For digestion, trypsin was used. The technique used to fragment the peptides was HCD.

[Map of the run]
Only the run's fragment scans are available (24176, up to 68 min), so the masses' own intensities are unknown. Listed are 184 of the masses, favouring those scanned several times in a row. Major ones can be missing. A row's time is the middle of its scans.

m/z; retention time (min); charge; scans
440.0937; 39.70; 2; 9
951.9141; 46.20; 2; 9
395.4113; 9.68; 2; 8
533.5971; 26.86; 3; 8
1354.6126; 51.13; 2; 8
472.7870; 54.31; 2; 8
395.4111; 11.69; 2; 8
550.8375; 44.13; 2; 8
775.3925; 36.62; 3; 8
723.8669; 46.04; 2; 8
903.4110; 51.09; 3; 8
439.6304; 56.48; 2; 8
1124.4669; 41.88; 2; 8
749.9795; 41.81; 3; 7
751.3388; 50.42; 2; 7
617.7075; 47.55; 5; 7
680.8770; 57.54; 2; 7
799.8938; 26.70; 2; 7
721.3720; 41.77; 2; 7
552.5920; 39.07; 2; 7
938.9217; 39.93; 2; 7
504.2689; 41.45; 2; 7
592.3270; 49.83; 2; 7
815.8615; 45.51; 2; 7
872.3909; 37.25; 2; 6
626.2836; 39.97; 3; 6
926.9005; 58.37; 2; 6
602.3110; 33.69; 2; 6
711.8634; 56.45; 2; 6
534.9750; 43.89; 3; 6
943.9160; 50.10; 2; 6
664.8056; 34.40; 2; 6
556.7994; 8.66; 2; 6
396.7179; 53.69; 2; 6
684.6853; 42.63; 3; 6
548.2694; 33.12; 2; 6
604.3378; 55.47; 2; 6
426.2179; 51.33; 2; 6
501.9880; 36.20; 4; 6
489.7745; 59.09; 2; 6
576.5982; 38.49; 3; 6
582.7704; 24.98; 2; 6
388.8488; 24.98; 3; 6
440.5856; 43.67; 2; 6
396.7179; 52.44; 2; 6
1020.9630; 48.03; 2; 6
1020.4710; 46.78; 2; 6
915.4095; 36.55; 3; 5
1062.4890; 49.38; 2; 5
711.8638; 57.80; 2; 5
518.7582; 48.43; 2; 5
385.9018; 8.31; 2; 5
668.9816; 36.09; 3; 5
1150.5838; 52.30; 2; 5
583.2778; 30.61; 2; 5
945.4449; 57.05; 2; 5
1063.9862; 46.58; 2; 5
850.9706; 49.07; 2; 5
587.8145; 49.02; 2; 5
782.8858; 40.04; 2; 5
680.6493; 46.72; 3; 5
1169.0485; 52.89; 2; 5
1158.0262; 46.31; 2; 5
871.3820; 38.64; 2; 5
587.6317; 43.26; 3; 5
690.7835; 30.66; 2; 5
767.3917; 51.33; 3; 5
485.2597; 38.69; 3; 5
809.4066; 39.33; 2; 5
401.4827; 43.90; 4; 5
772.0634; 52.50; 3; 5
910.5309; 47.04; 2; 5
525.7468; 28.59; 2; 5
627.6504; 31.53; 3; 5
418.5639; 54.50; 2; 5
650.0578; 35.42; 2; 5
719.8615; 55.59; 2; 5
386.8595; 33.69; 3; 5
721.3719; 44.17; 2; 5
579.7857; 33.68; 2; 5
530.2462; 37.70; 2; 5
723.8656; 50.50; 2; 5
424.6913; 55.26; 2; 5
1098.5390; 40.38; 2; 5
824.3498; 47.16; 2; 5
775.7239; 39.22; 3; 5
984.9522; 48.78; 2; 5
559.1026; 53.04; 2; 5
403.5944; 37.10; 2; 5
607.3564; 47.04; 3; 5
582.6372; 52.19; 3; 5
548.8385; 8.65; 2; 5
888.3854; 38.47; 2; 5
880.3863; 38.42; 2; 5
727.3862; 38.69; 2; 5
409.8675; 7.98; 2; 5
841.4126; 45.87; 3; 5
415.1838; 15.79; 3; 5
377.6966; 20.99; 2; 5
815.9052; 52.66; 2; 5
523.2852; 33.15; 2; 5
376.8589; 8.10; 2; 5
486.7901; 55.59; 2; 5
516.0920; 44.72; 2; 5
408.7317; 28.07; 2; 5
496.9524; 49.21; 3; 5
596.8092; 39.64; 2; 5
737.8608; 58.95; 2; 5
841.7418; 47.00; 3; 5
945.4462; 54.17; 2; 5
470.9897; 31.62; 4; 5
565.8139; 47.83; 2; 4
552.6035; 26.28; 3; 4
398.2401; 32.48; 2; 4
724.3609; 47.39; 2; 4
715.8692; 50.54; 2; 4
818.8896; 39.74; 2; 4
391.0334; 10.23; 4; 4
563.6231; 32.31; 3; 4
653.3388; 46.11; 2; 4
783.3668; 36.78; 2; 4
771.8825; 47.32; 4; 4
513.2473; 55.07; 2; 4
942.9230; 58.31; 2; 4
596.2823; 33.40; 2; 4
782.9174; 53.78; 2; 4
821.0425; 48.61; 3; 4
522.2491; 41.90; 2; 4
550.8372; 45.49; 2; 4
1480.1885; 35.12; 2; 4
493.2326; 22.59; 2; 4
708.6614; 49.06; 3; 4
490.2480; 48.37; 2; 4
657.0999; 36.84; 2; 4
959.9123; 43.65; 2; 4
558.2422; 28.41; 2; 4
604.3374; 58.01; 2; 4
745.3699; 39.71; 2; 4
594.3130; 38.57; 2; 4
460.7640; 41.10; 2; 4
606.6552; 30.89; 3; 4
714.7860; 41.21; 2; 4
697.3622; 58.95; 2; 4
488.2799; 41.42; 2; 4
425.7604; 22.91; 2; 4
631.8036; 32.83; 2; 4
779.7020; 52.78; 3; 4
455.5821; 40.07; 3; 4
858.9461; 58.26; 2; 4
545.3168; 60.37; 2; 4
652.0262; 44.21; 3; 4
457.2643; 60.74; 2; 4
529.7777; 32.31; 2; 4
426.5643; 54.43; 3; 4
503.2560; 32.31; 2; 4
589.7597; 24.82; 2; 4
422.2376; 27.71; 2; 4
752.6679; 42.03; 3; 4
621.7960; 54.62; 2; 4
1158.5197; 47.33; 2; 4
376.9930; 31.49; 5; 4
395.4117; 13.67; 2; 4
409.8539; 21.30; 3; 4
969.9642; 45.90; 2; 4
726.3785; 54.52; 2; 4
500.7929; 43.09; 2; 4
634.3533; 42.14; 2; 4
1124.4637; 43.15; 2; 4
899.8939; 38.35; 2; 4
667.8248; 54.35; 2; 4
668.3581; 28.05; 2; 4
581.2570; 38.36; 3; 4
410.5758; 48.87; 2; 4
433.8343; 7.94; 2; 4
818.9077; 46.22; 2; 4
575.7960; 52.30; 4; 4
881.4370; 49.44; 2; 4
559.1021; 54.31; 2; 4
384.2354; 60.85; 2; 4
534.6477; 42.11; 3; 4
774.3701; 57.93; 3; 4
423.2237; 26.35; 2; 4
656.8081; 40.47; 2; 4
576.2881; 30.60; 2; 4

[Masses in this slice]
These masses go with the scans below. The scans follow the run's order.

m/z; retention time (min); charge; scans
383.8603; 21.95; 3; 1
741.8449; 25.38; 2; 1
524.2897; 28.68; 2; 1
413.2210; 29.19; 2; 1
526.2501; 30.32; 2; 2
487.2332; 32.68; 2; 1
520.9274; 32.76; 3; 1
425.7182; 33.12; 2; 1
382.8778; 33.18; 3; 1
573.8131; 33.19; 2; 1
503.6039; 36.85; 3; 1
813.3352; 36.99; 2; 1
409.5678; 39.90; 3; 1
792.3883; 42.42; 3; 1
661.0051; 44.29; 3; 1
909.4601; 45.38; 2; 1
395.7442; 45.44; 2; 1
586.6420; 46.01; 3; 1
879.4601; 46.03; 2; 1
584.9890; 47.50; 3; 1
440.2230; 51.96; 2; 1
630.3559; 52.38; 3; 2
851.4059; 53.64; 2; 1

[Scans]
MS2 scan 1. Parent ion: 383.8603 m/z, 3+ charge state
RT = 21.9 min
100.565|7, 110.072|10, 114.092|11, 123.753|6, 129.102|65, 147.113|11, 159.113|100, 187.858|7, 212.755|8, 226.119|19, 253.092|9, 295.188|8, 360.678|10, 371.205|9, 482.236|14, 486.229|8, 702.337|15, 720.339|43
Proposed sequence: unassigned

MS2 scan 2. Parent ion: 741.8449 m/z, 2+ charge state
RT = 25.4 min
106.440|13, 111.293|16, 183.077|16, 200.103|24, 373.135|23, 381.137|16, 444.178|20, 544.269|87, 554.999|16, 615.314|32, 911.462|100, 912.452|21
Proposed sequence: AQDEQPQAAPADNK
Confidence in the match: probable, 90%
Explained peaks: b2-NH3 = 183.077, b2 = 200.103, int(QDE) = 373.135, b4 = 444.178, y5 = 544.269, y6 = 615.314, y9 = 911.462

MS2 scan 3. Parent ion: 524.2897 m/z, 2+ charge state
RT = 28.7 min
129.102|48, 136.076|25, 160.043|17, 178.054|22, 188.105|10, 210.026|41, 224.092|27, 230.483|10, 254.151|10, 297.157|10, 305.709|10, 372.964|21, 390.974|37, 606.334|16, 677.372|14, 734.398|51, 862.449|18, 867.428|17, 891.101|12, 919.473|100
Proposed sequence: KGQGAFLNGR
Confidence in the match: confident, 99%
Explained peaks: b3-NH3 = 297.157, y5 = 606.334, y6 = 677.372, y7 = 734.398, y8 = 862.449, y9 = 919.473

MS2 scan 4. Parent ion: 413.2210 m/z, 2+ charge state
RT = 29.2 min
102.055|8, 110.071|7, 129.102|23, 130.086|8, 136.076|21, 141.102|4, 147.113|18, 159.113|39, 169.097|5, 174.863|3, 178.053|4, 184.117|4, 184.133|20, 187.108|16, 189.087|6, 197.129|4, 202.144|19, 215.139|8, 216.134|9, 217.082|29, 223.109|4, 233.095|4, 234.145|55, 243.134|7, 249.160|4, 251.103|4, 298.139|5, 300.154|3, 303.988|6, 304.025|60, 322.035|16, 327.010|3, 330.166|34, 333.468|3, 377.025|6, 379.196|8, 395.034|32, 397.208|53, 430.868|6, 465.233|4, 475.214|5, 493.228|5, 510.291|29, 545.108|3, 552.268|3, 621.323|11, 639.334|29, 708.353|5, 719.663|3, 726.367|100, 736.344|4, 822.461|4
Proposed sequence: VSEIYSK
Confidence in the match: confident, 99%
Explained peaks: E immonium = 102.055, y1-H2O = 129.102, y1-NH3 = 130.086, Y immonium = 136.076, y1 = 147.113, a2 = 159.113, b2-H2O = 169.097, b2 = 187.108, int(SE-CO) = 189.087, int(EI-CO) = 215.139, y2-H2O = 216.134, int(SE) = 217.082, int(YS-CO) = 223.109, y2 = 234.145, int(EI) = 243.134, int(YS) = 251.103, b3-H2O = 298.139, int(SEI) = 330.166, y3-H2O = 379.196, y3 = 397.208, int(SEIY) = 493.228, y4 = 510.291, y5-H2O = 621.323, y5 = 639.334, y6-H2O = 708.353, y6 = 726.367

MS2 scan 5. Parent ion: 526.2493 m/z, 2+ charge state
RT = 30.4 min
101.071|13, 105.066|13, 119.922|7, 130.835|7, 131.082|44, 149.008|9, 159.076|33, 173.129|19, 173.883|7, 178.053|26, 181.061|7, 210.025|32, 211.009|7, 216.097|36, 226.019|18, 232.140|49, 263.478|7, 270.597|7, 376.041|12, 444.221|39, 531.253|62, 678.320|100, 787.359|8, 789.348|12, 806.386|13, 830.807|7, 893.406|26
Proposed sequence: SASQFSPDGR
Confidence in the match: probable, 90%
Explained peaks: Q immonium = 101.071, a2 = 131.082, b2 = 159.076, int(SQ) = 216.097, y2 = 232.140, y4 = 444.221, y5 = 531.253, y6 = 678.320, y7-NH3 = 789.348, y7 = 806.386, y8 = 893.406

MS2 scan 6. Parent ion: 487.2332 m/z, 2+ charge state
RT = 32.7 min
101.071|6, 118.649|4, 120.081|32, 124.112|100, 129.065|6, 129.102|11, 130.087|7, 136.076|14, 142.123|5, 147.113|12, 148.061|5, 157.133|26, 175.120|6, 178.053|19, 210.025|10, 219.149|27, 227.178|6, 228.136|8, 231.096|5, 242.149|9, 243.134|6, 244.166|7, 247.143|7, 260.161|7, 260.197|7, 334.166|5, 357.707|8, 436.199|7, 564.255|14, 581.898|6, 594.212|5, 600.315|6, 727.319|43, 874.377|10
Proposed sequence: VFYQTC[+57.0215]R
Confidence in the match: confident, 99%
Explained peaks: Q immonium = 101.071, F immonium = 120.081, Y immonium = 136.076, y1 = 175.120, a2 = 219.149, b2 = 247.143, y3 = 436.199, y4 = 564.255, y5 = 727.319, y6 = 874.377

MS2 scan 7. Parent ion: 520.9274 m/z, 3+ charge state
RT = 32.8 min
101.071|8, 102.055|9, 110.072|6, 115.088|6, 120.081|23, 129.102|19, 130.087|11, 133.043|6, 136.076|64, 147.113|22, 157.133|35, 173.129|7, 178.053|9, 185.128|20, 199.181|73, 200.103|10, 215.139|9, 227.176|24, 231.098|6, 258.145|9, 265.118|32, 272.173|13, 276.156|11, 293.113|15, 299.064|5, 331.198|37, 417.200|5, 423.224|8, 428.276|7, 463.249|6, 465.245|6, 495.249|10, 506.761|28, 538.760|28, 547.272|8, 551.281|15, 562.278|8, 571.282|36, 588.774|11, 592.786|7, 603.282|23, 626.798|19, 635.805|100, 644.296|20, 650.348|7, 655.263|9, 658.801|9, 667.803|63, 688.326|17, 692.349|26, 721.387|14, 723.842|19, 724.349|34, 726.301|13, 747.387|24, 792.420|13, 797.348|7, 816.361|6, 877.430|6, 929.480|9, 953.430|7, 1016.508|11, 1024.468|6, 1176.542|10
Proposed sequence: LLEESGVEM[+15.9949]ERPR
Confidence in the match: confident, 99%
Explained peaks: E immonium = 102.055, a2 = 199.181, b2 = 227.176, y2 = 272.173, y6 2+ = 417.200, y3 = 428.276, y8-CH4SO 2+ = 463.249, y8 2+ = 495.249, y9-CH4SO 2+ = 506.761, y9 2+ = 538.760, y10-CH4SO 2+ = 571.282, y10 2+ = 603.282, y11-CH4SO 2+ = 635.805, y11-H2O 2+ = 658.801, y11 2+ = 667.803, y12-CH4SO 2+ = 692.349, y12 2+ = 724.349, y6-NH3 = 816.361
Probably co-isolated: IAAQC[+57.0215]SHAAVGAFEK, charge 3, m/z 520.59; its peaks: y1 = 147.113, b2 = 185.128, y2 = 276.156, y3 = 423.224, y5 = 551.281, y6 = 650.348, y7 = 721.387, y8 = 792.420, y9 = 929.480, y11 = 1176.542

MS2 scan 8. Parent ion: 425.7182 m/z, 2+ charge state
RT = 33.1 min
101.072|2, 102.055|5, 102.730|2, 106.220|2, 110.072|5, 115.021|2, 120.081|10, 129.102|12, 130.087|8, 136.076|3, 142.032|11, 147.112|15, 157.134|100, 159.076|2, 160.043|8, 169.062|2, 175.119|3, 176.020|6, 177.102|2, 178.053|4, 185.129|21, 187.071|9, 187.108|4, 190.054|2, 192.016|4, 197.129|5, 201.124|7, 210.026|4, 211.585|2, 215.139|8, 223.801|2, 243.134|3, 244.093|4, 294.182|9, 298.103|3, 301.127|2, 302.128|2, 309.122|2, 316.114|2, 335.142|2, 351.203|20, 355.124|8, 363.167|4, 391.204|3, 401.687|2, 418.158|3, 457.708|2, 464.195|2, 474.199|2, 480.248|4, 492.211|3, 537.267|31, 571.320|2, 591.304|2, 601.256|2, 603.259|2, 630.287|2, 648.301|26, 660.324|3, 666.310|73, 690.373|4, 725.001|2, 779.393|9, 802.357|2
Proposed sequence: ALEGEGFK
Confidence in the match: confident, 99%
Explained peaks: E immonium = 102.055, F immonium = 120.081, y1-H2O = 129.102, y1-NH3 = 130.087, y1 = 147.112, a2 = 157.134, int(EG-CO) = 159.076, int(EG-H2O) = 169.062, b2 = 185.129, int(EG) = 187.071, int(LE-CO) = 215.139, int(LE) = 243.134, int(GEG) = 244.093, y2 = 294.182, int(EGE-H2O) = 298.103, int(EGE) = 316.114, y3 = 351.203, y4 = 480.248, y5 = 537.267, y6-H2O = 648.301, y6 = 666.310, y7 = 779.393

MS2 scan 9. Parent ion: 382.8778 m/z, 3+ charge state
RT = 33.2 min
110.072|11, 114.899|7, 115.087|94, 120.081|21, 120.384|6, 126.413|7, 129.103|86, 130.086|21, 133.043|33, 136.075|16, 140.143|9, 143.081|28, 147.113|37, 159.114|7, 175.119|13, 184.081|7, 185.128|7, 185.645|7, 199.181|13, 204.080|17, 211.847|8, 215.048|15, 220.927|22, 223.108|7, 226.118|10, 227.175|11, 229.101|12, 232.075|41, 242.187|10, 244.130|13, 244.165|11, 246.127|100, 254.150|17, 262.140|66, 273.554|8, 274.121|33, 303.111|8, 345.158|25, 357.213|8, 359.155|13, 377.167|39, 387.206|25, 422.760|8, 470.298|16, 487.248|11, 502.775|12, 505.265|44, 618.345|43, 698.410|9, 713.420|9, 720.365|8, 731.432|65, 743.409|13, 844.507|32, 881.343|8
Proposed sequence: AAC[+57.0215]LLIKDDK
Confidence in the match: confident, 99%
Explained peaks: a2 = 115.087, y1-H2O = 129.103, y1-NH3 = 130.086, C(cam) immonium = 133.043, b2 = 143.081, y1 = 147.113, int(LL-CO) = 199.181, int(AC[+57.0215]-CO) = 204.080, int(LL) = 227.175, int(AC[+57.0215]) = 232.075, int(IK) = 242.187, y2-H2O = 244.130, int(C[+57.0215]L-CO) = 246.127, y2 = 262.140, int(C[+57.0215]L) = 274.121, b3 = 303.111, int(AC[+57.0215]L) = 345.158, y6-H2O 2+ = 357.213, y3-H2O = 359.155, y3 = 377.167, int(C[+57.0215]LL) = 387.206, y7 2+ = 422.760, int(LIKD) = 470.298, y4-H2O = 487.248, y8 2+ = 502.775, y4 = 505.265, y5 = 618.345, y6-H2O = 713.420, y6 = 731.432, y7 = 844.507

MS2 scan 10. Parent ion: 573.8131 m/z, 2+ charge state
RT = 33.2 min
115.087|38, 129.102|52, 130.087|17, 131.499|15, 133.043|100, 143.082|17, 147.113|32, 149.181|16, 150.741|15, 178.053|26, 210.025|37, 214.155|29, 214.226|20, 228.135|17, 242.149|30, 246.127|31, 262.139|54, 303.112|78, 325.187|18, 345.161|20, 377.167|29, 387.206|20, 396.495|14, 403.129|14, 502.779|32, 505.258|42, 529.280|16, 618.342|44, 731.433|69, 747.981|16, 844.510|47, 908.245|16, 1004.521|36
The same neutral mass as scan 9, at another charge and at about the same time. The peaks in common include that scan's y1, y2, y3, y4, y5, y6, y7 and y8 2+.
Proposed sequence: AAC[+57.0215]LLIKDDK
Confidence in the match: confident, 99%
Explained peaks: a2 = 115.087, y1-H2O = 129.102, y1-NH3 = 130.087, C(cam) immonium = 133.043, b2 = 143.082, y1 = 147.113, y2 = 262.139, b3 = 303.112, int(AC[+57.0215]L) = 345.161, y3 = 377.167, int(C[+57.0215]LL) = 387.206, y8 2+ = 502.779, y4 = 505.258, b5 = 529.280, y5 = 618.342, y6 = 731.433, y7 = 844.510

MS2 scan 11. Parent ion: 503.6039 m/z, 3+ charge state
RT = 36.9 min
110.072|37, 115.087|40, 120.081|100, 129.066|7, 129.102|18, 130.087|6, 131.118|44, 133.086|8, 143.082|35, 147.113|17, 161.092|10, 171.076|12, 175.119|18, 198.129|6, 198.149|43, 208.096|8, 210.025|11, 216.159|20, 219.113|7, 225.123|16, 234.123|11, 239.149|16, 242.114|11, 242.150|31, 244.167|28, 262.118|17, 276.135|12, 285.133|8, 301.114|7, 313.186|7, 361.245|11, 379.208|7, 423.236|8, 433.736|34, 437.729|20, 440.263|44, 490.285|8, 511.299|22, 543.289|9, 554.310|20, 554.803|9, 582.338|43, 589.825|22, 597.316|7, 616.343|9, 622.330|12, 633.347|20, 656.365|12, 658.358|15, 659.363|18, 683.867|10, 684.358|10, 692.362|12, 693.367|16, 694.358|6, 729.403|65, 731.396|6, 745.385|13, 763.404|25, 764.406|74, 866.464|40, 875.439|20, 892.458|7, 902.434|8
Proposed sequence: AATSAAGIHFAAPPAR
Confidence in the match: confident, 99%
Explained peaks: H immonium = 110.072, a2 = 115.087, F immonium = 120.081, int(AG) = 129.066, b2 = 143.082, y1 = 175.119, int(FA) = 219.113, int(AGI) = 242.150, int(HF) = 285.133, int(AAGI) = 313.186, int(AGIH) = 379.208, y4-NH3 = 423.236, y8 2+ = 433.736, y4 = 440.263, y5 = 511.299, y11 2+ = 554.310, y6 = 582.338, y12 2+ = 589.825, y13 2+ = 633.347, y14 2+ = 683.867, y7 = 729.403, y8 = 866.464

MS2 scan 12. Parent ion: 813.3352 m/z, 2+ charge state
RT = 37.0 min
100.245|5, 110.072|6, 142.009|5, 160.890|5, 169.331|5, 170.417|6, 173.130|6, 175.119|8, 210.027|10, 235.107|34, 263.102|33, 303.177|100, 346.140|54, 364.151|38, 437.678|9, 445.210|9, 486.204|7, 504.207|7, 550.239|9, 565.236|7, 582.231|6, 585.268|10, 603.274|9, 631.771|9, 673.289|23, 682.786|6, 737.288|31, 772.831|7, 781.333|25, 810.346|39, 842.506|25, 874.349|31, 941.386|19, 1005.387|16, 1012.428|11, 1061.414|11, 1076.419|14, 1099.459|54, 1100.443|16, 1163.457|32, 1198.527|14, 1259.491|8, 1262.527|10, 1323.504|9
Proposed sequence: DFTVSAMHGDM[+15.9949]DQR
Confidence in the match: confident, 99%
Explained peaks: H immonium = 110.072, y1 = 175.119, a2 = 235.107, b2 = 263.102, y2 = 303.177, b3-H2O = 346.140, b3 = 364.151, y7 2+ = 437.678, b4-H2O = 445.210, y4 = 565.236, y10 2+ = 582.231, b6-H2O = 603.274, y11 2+ = 631.771, y12-H2O 2+ = 673.289, y6 = 737.288, y7-CH4SO = 810.346, y7 = 874.349, y8-CH4SO = 941.386, y8 = 1005.387, y9-CH4SO = 1012.428, y9 = 1076.419, y10-CH4SO = 1099.459, y10 = 1163.457, y11-CH4SO = 1198.527, y11 = 1262.527, b12 = 1323.504

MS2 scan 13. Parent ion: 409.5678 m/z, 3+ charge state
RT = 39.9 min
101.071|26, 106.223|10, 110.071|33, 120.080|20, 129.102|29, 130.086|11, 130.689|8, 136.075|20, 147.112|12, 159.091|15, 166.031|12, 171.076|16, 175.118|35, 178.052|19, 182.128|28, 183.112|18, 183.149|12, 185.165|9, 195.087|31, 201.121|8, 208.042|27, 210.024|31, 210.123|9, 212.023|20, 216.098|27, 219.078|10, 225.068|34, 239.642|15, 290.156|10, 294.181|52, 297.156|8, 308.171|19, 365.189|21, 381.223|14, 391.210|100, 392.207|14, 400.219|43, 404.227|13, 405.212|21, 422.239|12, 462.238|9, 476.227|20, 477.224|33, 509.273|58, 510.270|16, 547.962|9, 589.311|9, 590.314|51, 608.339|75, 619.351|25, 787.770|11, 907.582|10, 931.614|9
Proposed sequence: HGLTPIVSQFK
Confidence in the match: confident, 99%
Explained peaks: Q immonium = 101.071, H immonium = 110.071, F immonium = 120.080, y1-H2O = 129.102, y1-NH3 = 130.086, y1 = 147.112, b2 = 195.087, y2 = 294.181, b3 = 308.171, b4-H2O = 391.210, y3-H2O = 404.227, y3-NH3 = 405.212, y3 = 422.239, y4 = 509.273, y5 = 608.339, b6 = 619.351

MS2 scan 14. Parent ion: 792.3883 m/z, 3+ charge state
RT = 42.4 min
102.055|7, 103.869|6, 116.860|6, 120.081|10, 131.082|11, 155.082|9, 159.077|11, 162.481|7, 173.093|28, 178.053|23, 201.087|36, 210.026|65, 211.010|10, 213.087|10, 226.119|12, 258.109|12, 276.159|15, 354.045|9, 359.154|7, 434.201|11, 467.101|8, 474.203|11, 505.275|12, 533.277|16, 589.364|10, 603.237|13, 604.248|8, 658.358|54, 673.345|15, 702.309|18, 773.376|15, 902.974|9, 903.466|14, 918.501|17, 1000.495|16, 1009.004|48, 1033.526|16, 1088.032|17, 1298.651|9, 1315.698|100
Proposed sequence: AEGTPDFNEVPGKDSNQSILTR
Confidence in the match: probable, 90%
Explained peaks: E immonium = 102.055, F immonium = 120.081, int(GT-CO) = 131.082, int(PG) = 155.082, int(GT) = 159.077, a2 = 173.093, b2 = 201.087, int(PD) = 213.087, b3 = 258.109, b4 = 359.154, int(PDFN) = 474.203, y5 = 589.364, y12 2+ = 658.358, int(PDFNEV) = 702.309, y16 2+ = 902.974, y8 = 918.501, y18-NH3 2+ = 1000.495, y18 2+ = 1009.004, y9 = 1033.526, y20 2+ = 1088.032, y12 = 1315.698

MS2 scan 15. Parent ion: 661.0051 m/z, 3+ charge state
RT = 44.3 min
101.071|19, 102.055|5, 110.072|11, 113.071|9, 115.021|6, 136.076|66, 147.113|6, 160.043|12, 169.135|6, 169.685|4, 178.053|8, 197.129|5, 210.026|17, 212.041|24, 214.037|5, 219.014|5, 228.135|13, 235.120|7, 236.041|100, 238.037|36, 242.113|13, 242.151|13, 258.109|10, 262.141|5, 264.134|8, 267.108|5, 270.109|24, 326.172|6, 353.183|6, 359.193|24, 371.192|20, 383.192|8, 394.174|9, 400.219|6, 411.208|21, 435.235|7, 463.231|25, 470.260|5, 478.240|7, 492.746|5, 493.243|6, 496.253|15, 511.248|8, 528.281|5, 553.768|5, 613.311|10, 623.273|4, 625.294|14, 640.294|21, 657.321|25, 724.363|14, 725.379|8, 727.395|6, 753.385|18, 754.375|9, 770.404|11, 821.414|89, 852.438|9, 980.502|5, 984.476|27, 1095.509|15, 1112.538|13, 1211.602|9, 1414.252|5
Proposed sequence: R[+0.9840]ELQELVQYPVEHPDK
Confidence in the match: probable, 90%
Explained peaks: Q immonium = 101.071, E immonium = 102.055, H immonium = 110.072, Y immonium = 136.076, y1 = 147.113, int(PV-CO) = 169.135, int(PV) = 197.129, int(VQ) = 228.135, int(HP) = 235.120, int(LQ) = 242.151, int(QE) = 258.109, y2 = 262.141, int(EH) = 267.108, b2-NH3 = 270.109, int(PVE) = 326.172, int(ELQ-H2O) = 353.183, y3 = 359.193, int(ELQ) = 371.192, b3-NH3 = 383.192, b3 = 400.219, y7 2+ = 411.208, b7 2+ = 435.235, int(PVEH) = 463.231, int(QELV) = 470.260, y4-H2O = 478.240, y8 2+ = 492.746, y4 = 496.253, b4-NH3 = 511.248, b4 = 528.281, y5 = 625.294, b5-NH3 = 640.294, b5 = 657.321, y6 = 724.363, b6-NH3 = 753.385, b6 = 770.404, y7 = 821.414, b7-NH3 = 852.438, b8-NH3 = 980.502, y8 = 984.476, y9-NH3 = 1095.509, y9 = 1112.538, y10 = 1211.602

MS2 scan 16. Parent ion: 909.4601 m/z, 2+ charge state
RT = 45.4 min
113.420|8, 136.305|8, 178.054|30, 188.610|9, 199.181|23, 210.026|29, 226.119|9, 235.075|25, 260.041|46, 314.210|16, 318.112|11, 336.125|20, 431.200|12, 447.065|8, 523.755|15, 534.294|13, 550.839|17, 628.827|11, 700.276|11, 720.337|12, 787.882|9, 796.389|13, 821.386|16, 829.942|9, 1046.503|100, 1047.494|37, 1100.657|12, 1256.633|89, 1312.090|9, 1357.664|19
Proposed sequence: LLSM[+15.9949]TPLPQTEEDLSK
Confidence in the match: probable, 90%
Explained peaks: a2 = 199.181, int(PQ) = 226.119, int(SM[+15.9949]) = 235.075, b3 = 314.210, int(SM[+15.9949]T-H2O) = 318.112, int(SM[+15.9949]T) = 336.125, y9 2+ = 523.755, y11 2+ = 628.827, int(PQTEED) = 700.276, y6 = 720.337, y14-NH3 2+ = 787.882, y14 2+ = 796.389, y7 = 821.386, y9 = 1046.503, y11 = 1256.633, y12 = 1357.664

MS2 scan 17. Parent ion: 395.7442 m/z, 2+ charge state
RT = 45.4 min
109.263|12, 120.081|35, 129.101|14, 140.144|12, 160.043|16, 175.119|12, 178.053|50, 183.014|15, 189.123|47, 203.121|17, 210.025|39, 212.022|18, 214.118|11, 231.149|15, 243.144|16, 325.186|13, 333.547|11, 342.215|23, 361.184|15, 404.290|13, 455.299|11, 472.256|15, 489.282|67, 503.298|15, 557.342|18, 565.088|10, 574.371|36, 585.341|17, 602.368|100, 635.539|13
Proposed sequence: unassigned

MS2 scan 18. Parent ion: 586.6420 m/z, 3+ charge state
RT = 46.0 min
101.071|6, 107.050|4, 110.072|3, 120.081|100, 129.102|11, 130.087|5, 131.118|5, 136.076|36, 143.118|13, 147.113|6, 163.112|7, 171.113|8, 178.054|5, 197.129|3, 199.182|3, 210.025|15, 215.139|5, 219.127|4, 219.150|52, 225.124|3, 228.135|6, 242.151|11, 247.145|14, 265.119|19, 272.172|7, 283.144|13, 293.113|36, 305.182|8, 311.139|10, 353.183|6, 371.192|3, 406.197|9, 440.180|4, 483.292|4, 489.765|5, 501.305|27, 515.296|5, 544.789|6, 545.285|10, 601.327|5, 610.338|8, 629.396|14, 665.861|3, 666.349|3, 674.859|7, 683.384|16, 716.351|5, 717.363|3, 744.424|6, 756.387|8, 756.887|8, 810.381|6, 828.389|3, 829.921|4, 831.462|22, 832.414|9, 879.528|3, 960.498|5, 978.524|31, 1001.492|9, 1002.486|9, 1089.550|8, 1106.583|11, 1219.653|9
Proposed sequence: VFYELQFSDKPVGTK
Confidence in the match: confident, 99%
Explained peaks: Q immonium = 101.071, F immonium = 120.081, y1-H2O = 129.102, y1-NH3 = 130.087, Y immonium = 136.076, y1 = 147.113, int(PV) = 197.129, a2 = 219.150, y5-H2O 2+ = 242.151, b2 = 247.145, int(YE-CO) = 265.119, int(FY-CO) = 283.144, int(YE) = 293.113, y3 = 305.182, int(FY) = 311.139, int(ELQ-H2O) = 353.183, int(ELQ) = 371.192, int(YEL) = 406.197, int(FYE) = 440.180, y5-H2O = 483.292, y9 2+ = 489.765, y5 = 501.305, y10-H2O 2+ = 544.789, y10-NH3 2+ = 545.285, y11-H2O 2+ = 601.327, y11 2+ = 610.338, y6 = 629.396, y12-H2O 2+ = 665.861, y12-NH3 2+ = 666.349, y12 2+ = 674.859, y7 = 744.424, y13 2+ = 756.387, y13 2+ isotope = 756.887, y14 2+ = 829.921, y8 = 831.462, y9-H2O = 960.498, y9 = 978.524, y10-NH3 = 1089.550, y10 = 1106.583, y11 = 1219.653

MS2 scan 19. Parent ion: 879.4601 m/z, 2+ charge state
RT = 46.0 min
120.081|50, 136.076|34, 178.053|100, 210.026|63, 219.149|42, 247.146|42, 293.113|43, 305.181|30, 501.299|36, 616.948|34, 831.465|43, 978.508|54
The same neutral mass as scan 18, at another charge and at about the same time. Shared peaks include that scan's b2, y3, y5, y8 and y9.
Proposed sequence: VFYELQFSDKPVGTK
Confidence in the match: probable, 90%
Explained peaks: F immonium = 120.081, Y immonium = 136.076, a2 = 219.149, b2 = 247.146, int(YE) = 293.113, y3 = 305.181, y5 = 501.299, y8 = 831.465, y9 = 978.508

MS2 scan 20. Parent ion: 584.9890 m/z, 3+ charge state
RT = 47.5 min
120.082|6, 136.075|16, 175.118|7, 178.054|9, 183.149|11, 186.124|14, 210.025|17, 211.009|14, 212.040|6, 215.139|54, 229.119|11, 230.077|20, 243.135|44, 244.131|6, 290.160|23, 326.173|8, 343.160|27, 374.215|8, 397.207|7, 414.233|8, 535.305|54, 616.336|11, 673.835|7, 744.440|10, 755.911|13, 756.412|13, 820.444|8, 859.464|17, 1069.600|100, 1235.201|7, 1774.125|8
Proposed sequence: IELDNVPIDKLEQAR
Confidence in the match: confident, 99%
Explained peaks: y1 = 175.118, a2 = 215.139, int(LD) = 229.119, int(DN) = 230.077, b2 = 243.135, int(DK) = 244.131, int(PID) = 326.173, int(LDN) = 343.160, y3 = 374.215, y9 2+ = 535.305, y5 = 616.336, y6 = 744.440, y13 2+ = 755.911, y13 2+ isotope = 756.412, y14 2+ = 820.444, y7 = 859.464, y9 = 1069.600

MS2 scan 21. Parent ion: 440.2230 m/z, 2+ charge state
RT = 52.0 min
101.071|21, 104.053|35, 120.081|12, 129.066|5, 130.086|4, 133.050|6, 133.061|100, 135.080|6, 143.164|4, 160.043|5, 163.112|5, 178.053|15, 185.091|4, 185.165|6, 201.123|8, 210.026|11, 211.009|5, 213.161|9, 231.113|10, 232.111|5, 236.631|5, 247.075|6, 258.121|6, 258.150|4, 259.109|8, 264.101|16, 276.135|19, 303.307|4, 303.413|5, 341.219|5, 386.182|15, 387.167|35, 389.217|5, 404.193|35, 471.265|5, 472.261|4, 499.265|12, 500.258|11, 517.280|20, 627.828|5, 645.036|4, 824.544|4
Proposed sequence: QFQIVMN
Confidence in the match: confident, 98%
Explained peaks: a1 = 101.071, M immonium = 104.053, F immonium = 120.081, y1 = 133.061, int(IV-CO) = 185.165, int(IV) = 213.161, y2-NH3 = 247.075, b2-H2O = 258.121, b2-NH3 = 259.109, y2 = 264.101, b2 = 276.135, int(QIV) = 341.219, b3-H2O = 386.182, b3-NH3 = 387.167, int(FQI) = 389.217, b3 = 404.193, int(QIVM) = 472.261, b4-H2O = 499.265, b4 = 517.280

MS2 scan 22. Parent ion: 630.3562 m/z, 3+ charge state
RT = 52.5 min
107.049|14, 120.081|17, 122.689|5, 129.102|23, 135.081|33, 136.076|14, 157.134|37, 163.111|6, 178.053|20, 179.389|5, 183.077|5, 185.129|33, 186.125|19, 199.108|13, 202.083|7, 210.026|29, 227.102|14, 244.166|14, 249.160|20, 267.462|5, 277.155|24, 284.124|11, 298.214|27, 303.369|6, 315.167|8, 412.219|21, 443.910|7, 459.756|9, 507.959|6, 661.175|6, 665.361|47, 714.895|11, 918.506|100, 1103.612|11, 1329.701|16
Proposed sequence: AILYVPEGKPGLFELSR
Confidence in the match: probable, 90%
Explained peaks: F immonium = 120.081, Y immonium = 136.076, a2 = 157.134, b2 = 185.129, int(GK) = 186.125, int(PE-CO) = 199.108, int(PE) = 227.102, int(LY-CO) = 249.160, int(LY) = 277.155, int(PEG) = 284.124, b3 = 298.214, int(EGK) = 315.167, int(PEGK) = 412.219, y8 2+ = 459.756, y12 2+ = 665.361, y13 2+ = 714.895, y8 = 918.506, y10 = 1103.612, y12 = 1329.701

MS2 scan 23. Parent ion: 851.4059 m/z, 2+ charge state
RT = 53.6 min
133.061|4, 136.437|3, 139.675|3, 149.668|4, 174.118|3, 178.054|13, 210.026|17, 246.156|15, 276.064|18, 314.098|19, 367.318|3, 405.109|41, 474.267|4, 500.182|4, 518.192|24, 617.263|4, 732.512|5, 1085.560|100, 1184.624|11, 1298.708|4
Proposed sequence: DC[+57.0215]ELVPLNASELDAR
Confidence in the match: probable, 90%
Explained peaks: y2 = 246.156, b2 = 276.064, b3 = 405.109, y4 = 474.267, b4-H2O = 500.182, b4 = 518.192, b5 = 617.263, y10 = 1085.560, y11 = 1184.624

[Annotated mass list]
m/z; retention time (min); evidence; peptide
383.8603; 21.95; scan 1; unassigned
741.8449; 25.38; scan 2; AQDEQPQAAPADNK
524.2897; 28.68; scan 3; KGQGAFLNGR
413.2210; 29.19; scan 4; VSEIYSK
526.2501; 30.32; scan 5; SASQFSPDGR
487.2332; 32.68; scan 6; VFYQTC[+57.0215]R
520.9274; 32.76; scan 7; LLEESGVEM[+15.9949]ERPR
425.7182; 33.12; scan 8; ALEGEGFK
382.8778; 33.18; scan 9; AAC[+57.0215]LLIKDDK
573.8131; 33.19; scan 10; AAC[+57.0215]LLIKDDK
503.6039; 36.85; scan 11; AATSAAGIHFAAPPAR
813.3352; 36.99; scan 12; DFTVSAMHGDM[+15.9949]DQR
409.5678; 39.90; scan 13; HGLTPIVSQFK
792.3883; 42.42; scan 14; AEGTPDFNEVPGKDSNQSILTR
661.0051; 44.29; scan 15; R[+0.9840]ELQELVQYPVEHPDK
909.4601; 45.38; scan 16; LLSM[+15.9949]TPLPQTEEDLSK
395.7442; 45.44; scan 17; unassigned
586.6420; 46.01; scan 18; VFYELQFSDKPVGTK
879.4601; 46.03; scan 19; VFYELQFSDKPVGTK
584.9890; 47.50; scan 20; IELDNVPIDKLEQAR
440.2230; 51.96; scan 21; QFQIVMN
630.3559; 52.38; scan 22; AILYVPEGKPGLFELSR
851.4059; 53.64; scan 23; DC[+57.0215]ELVPLNASELDAR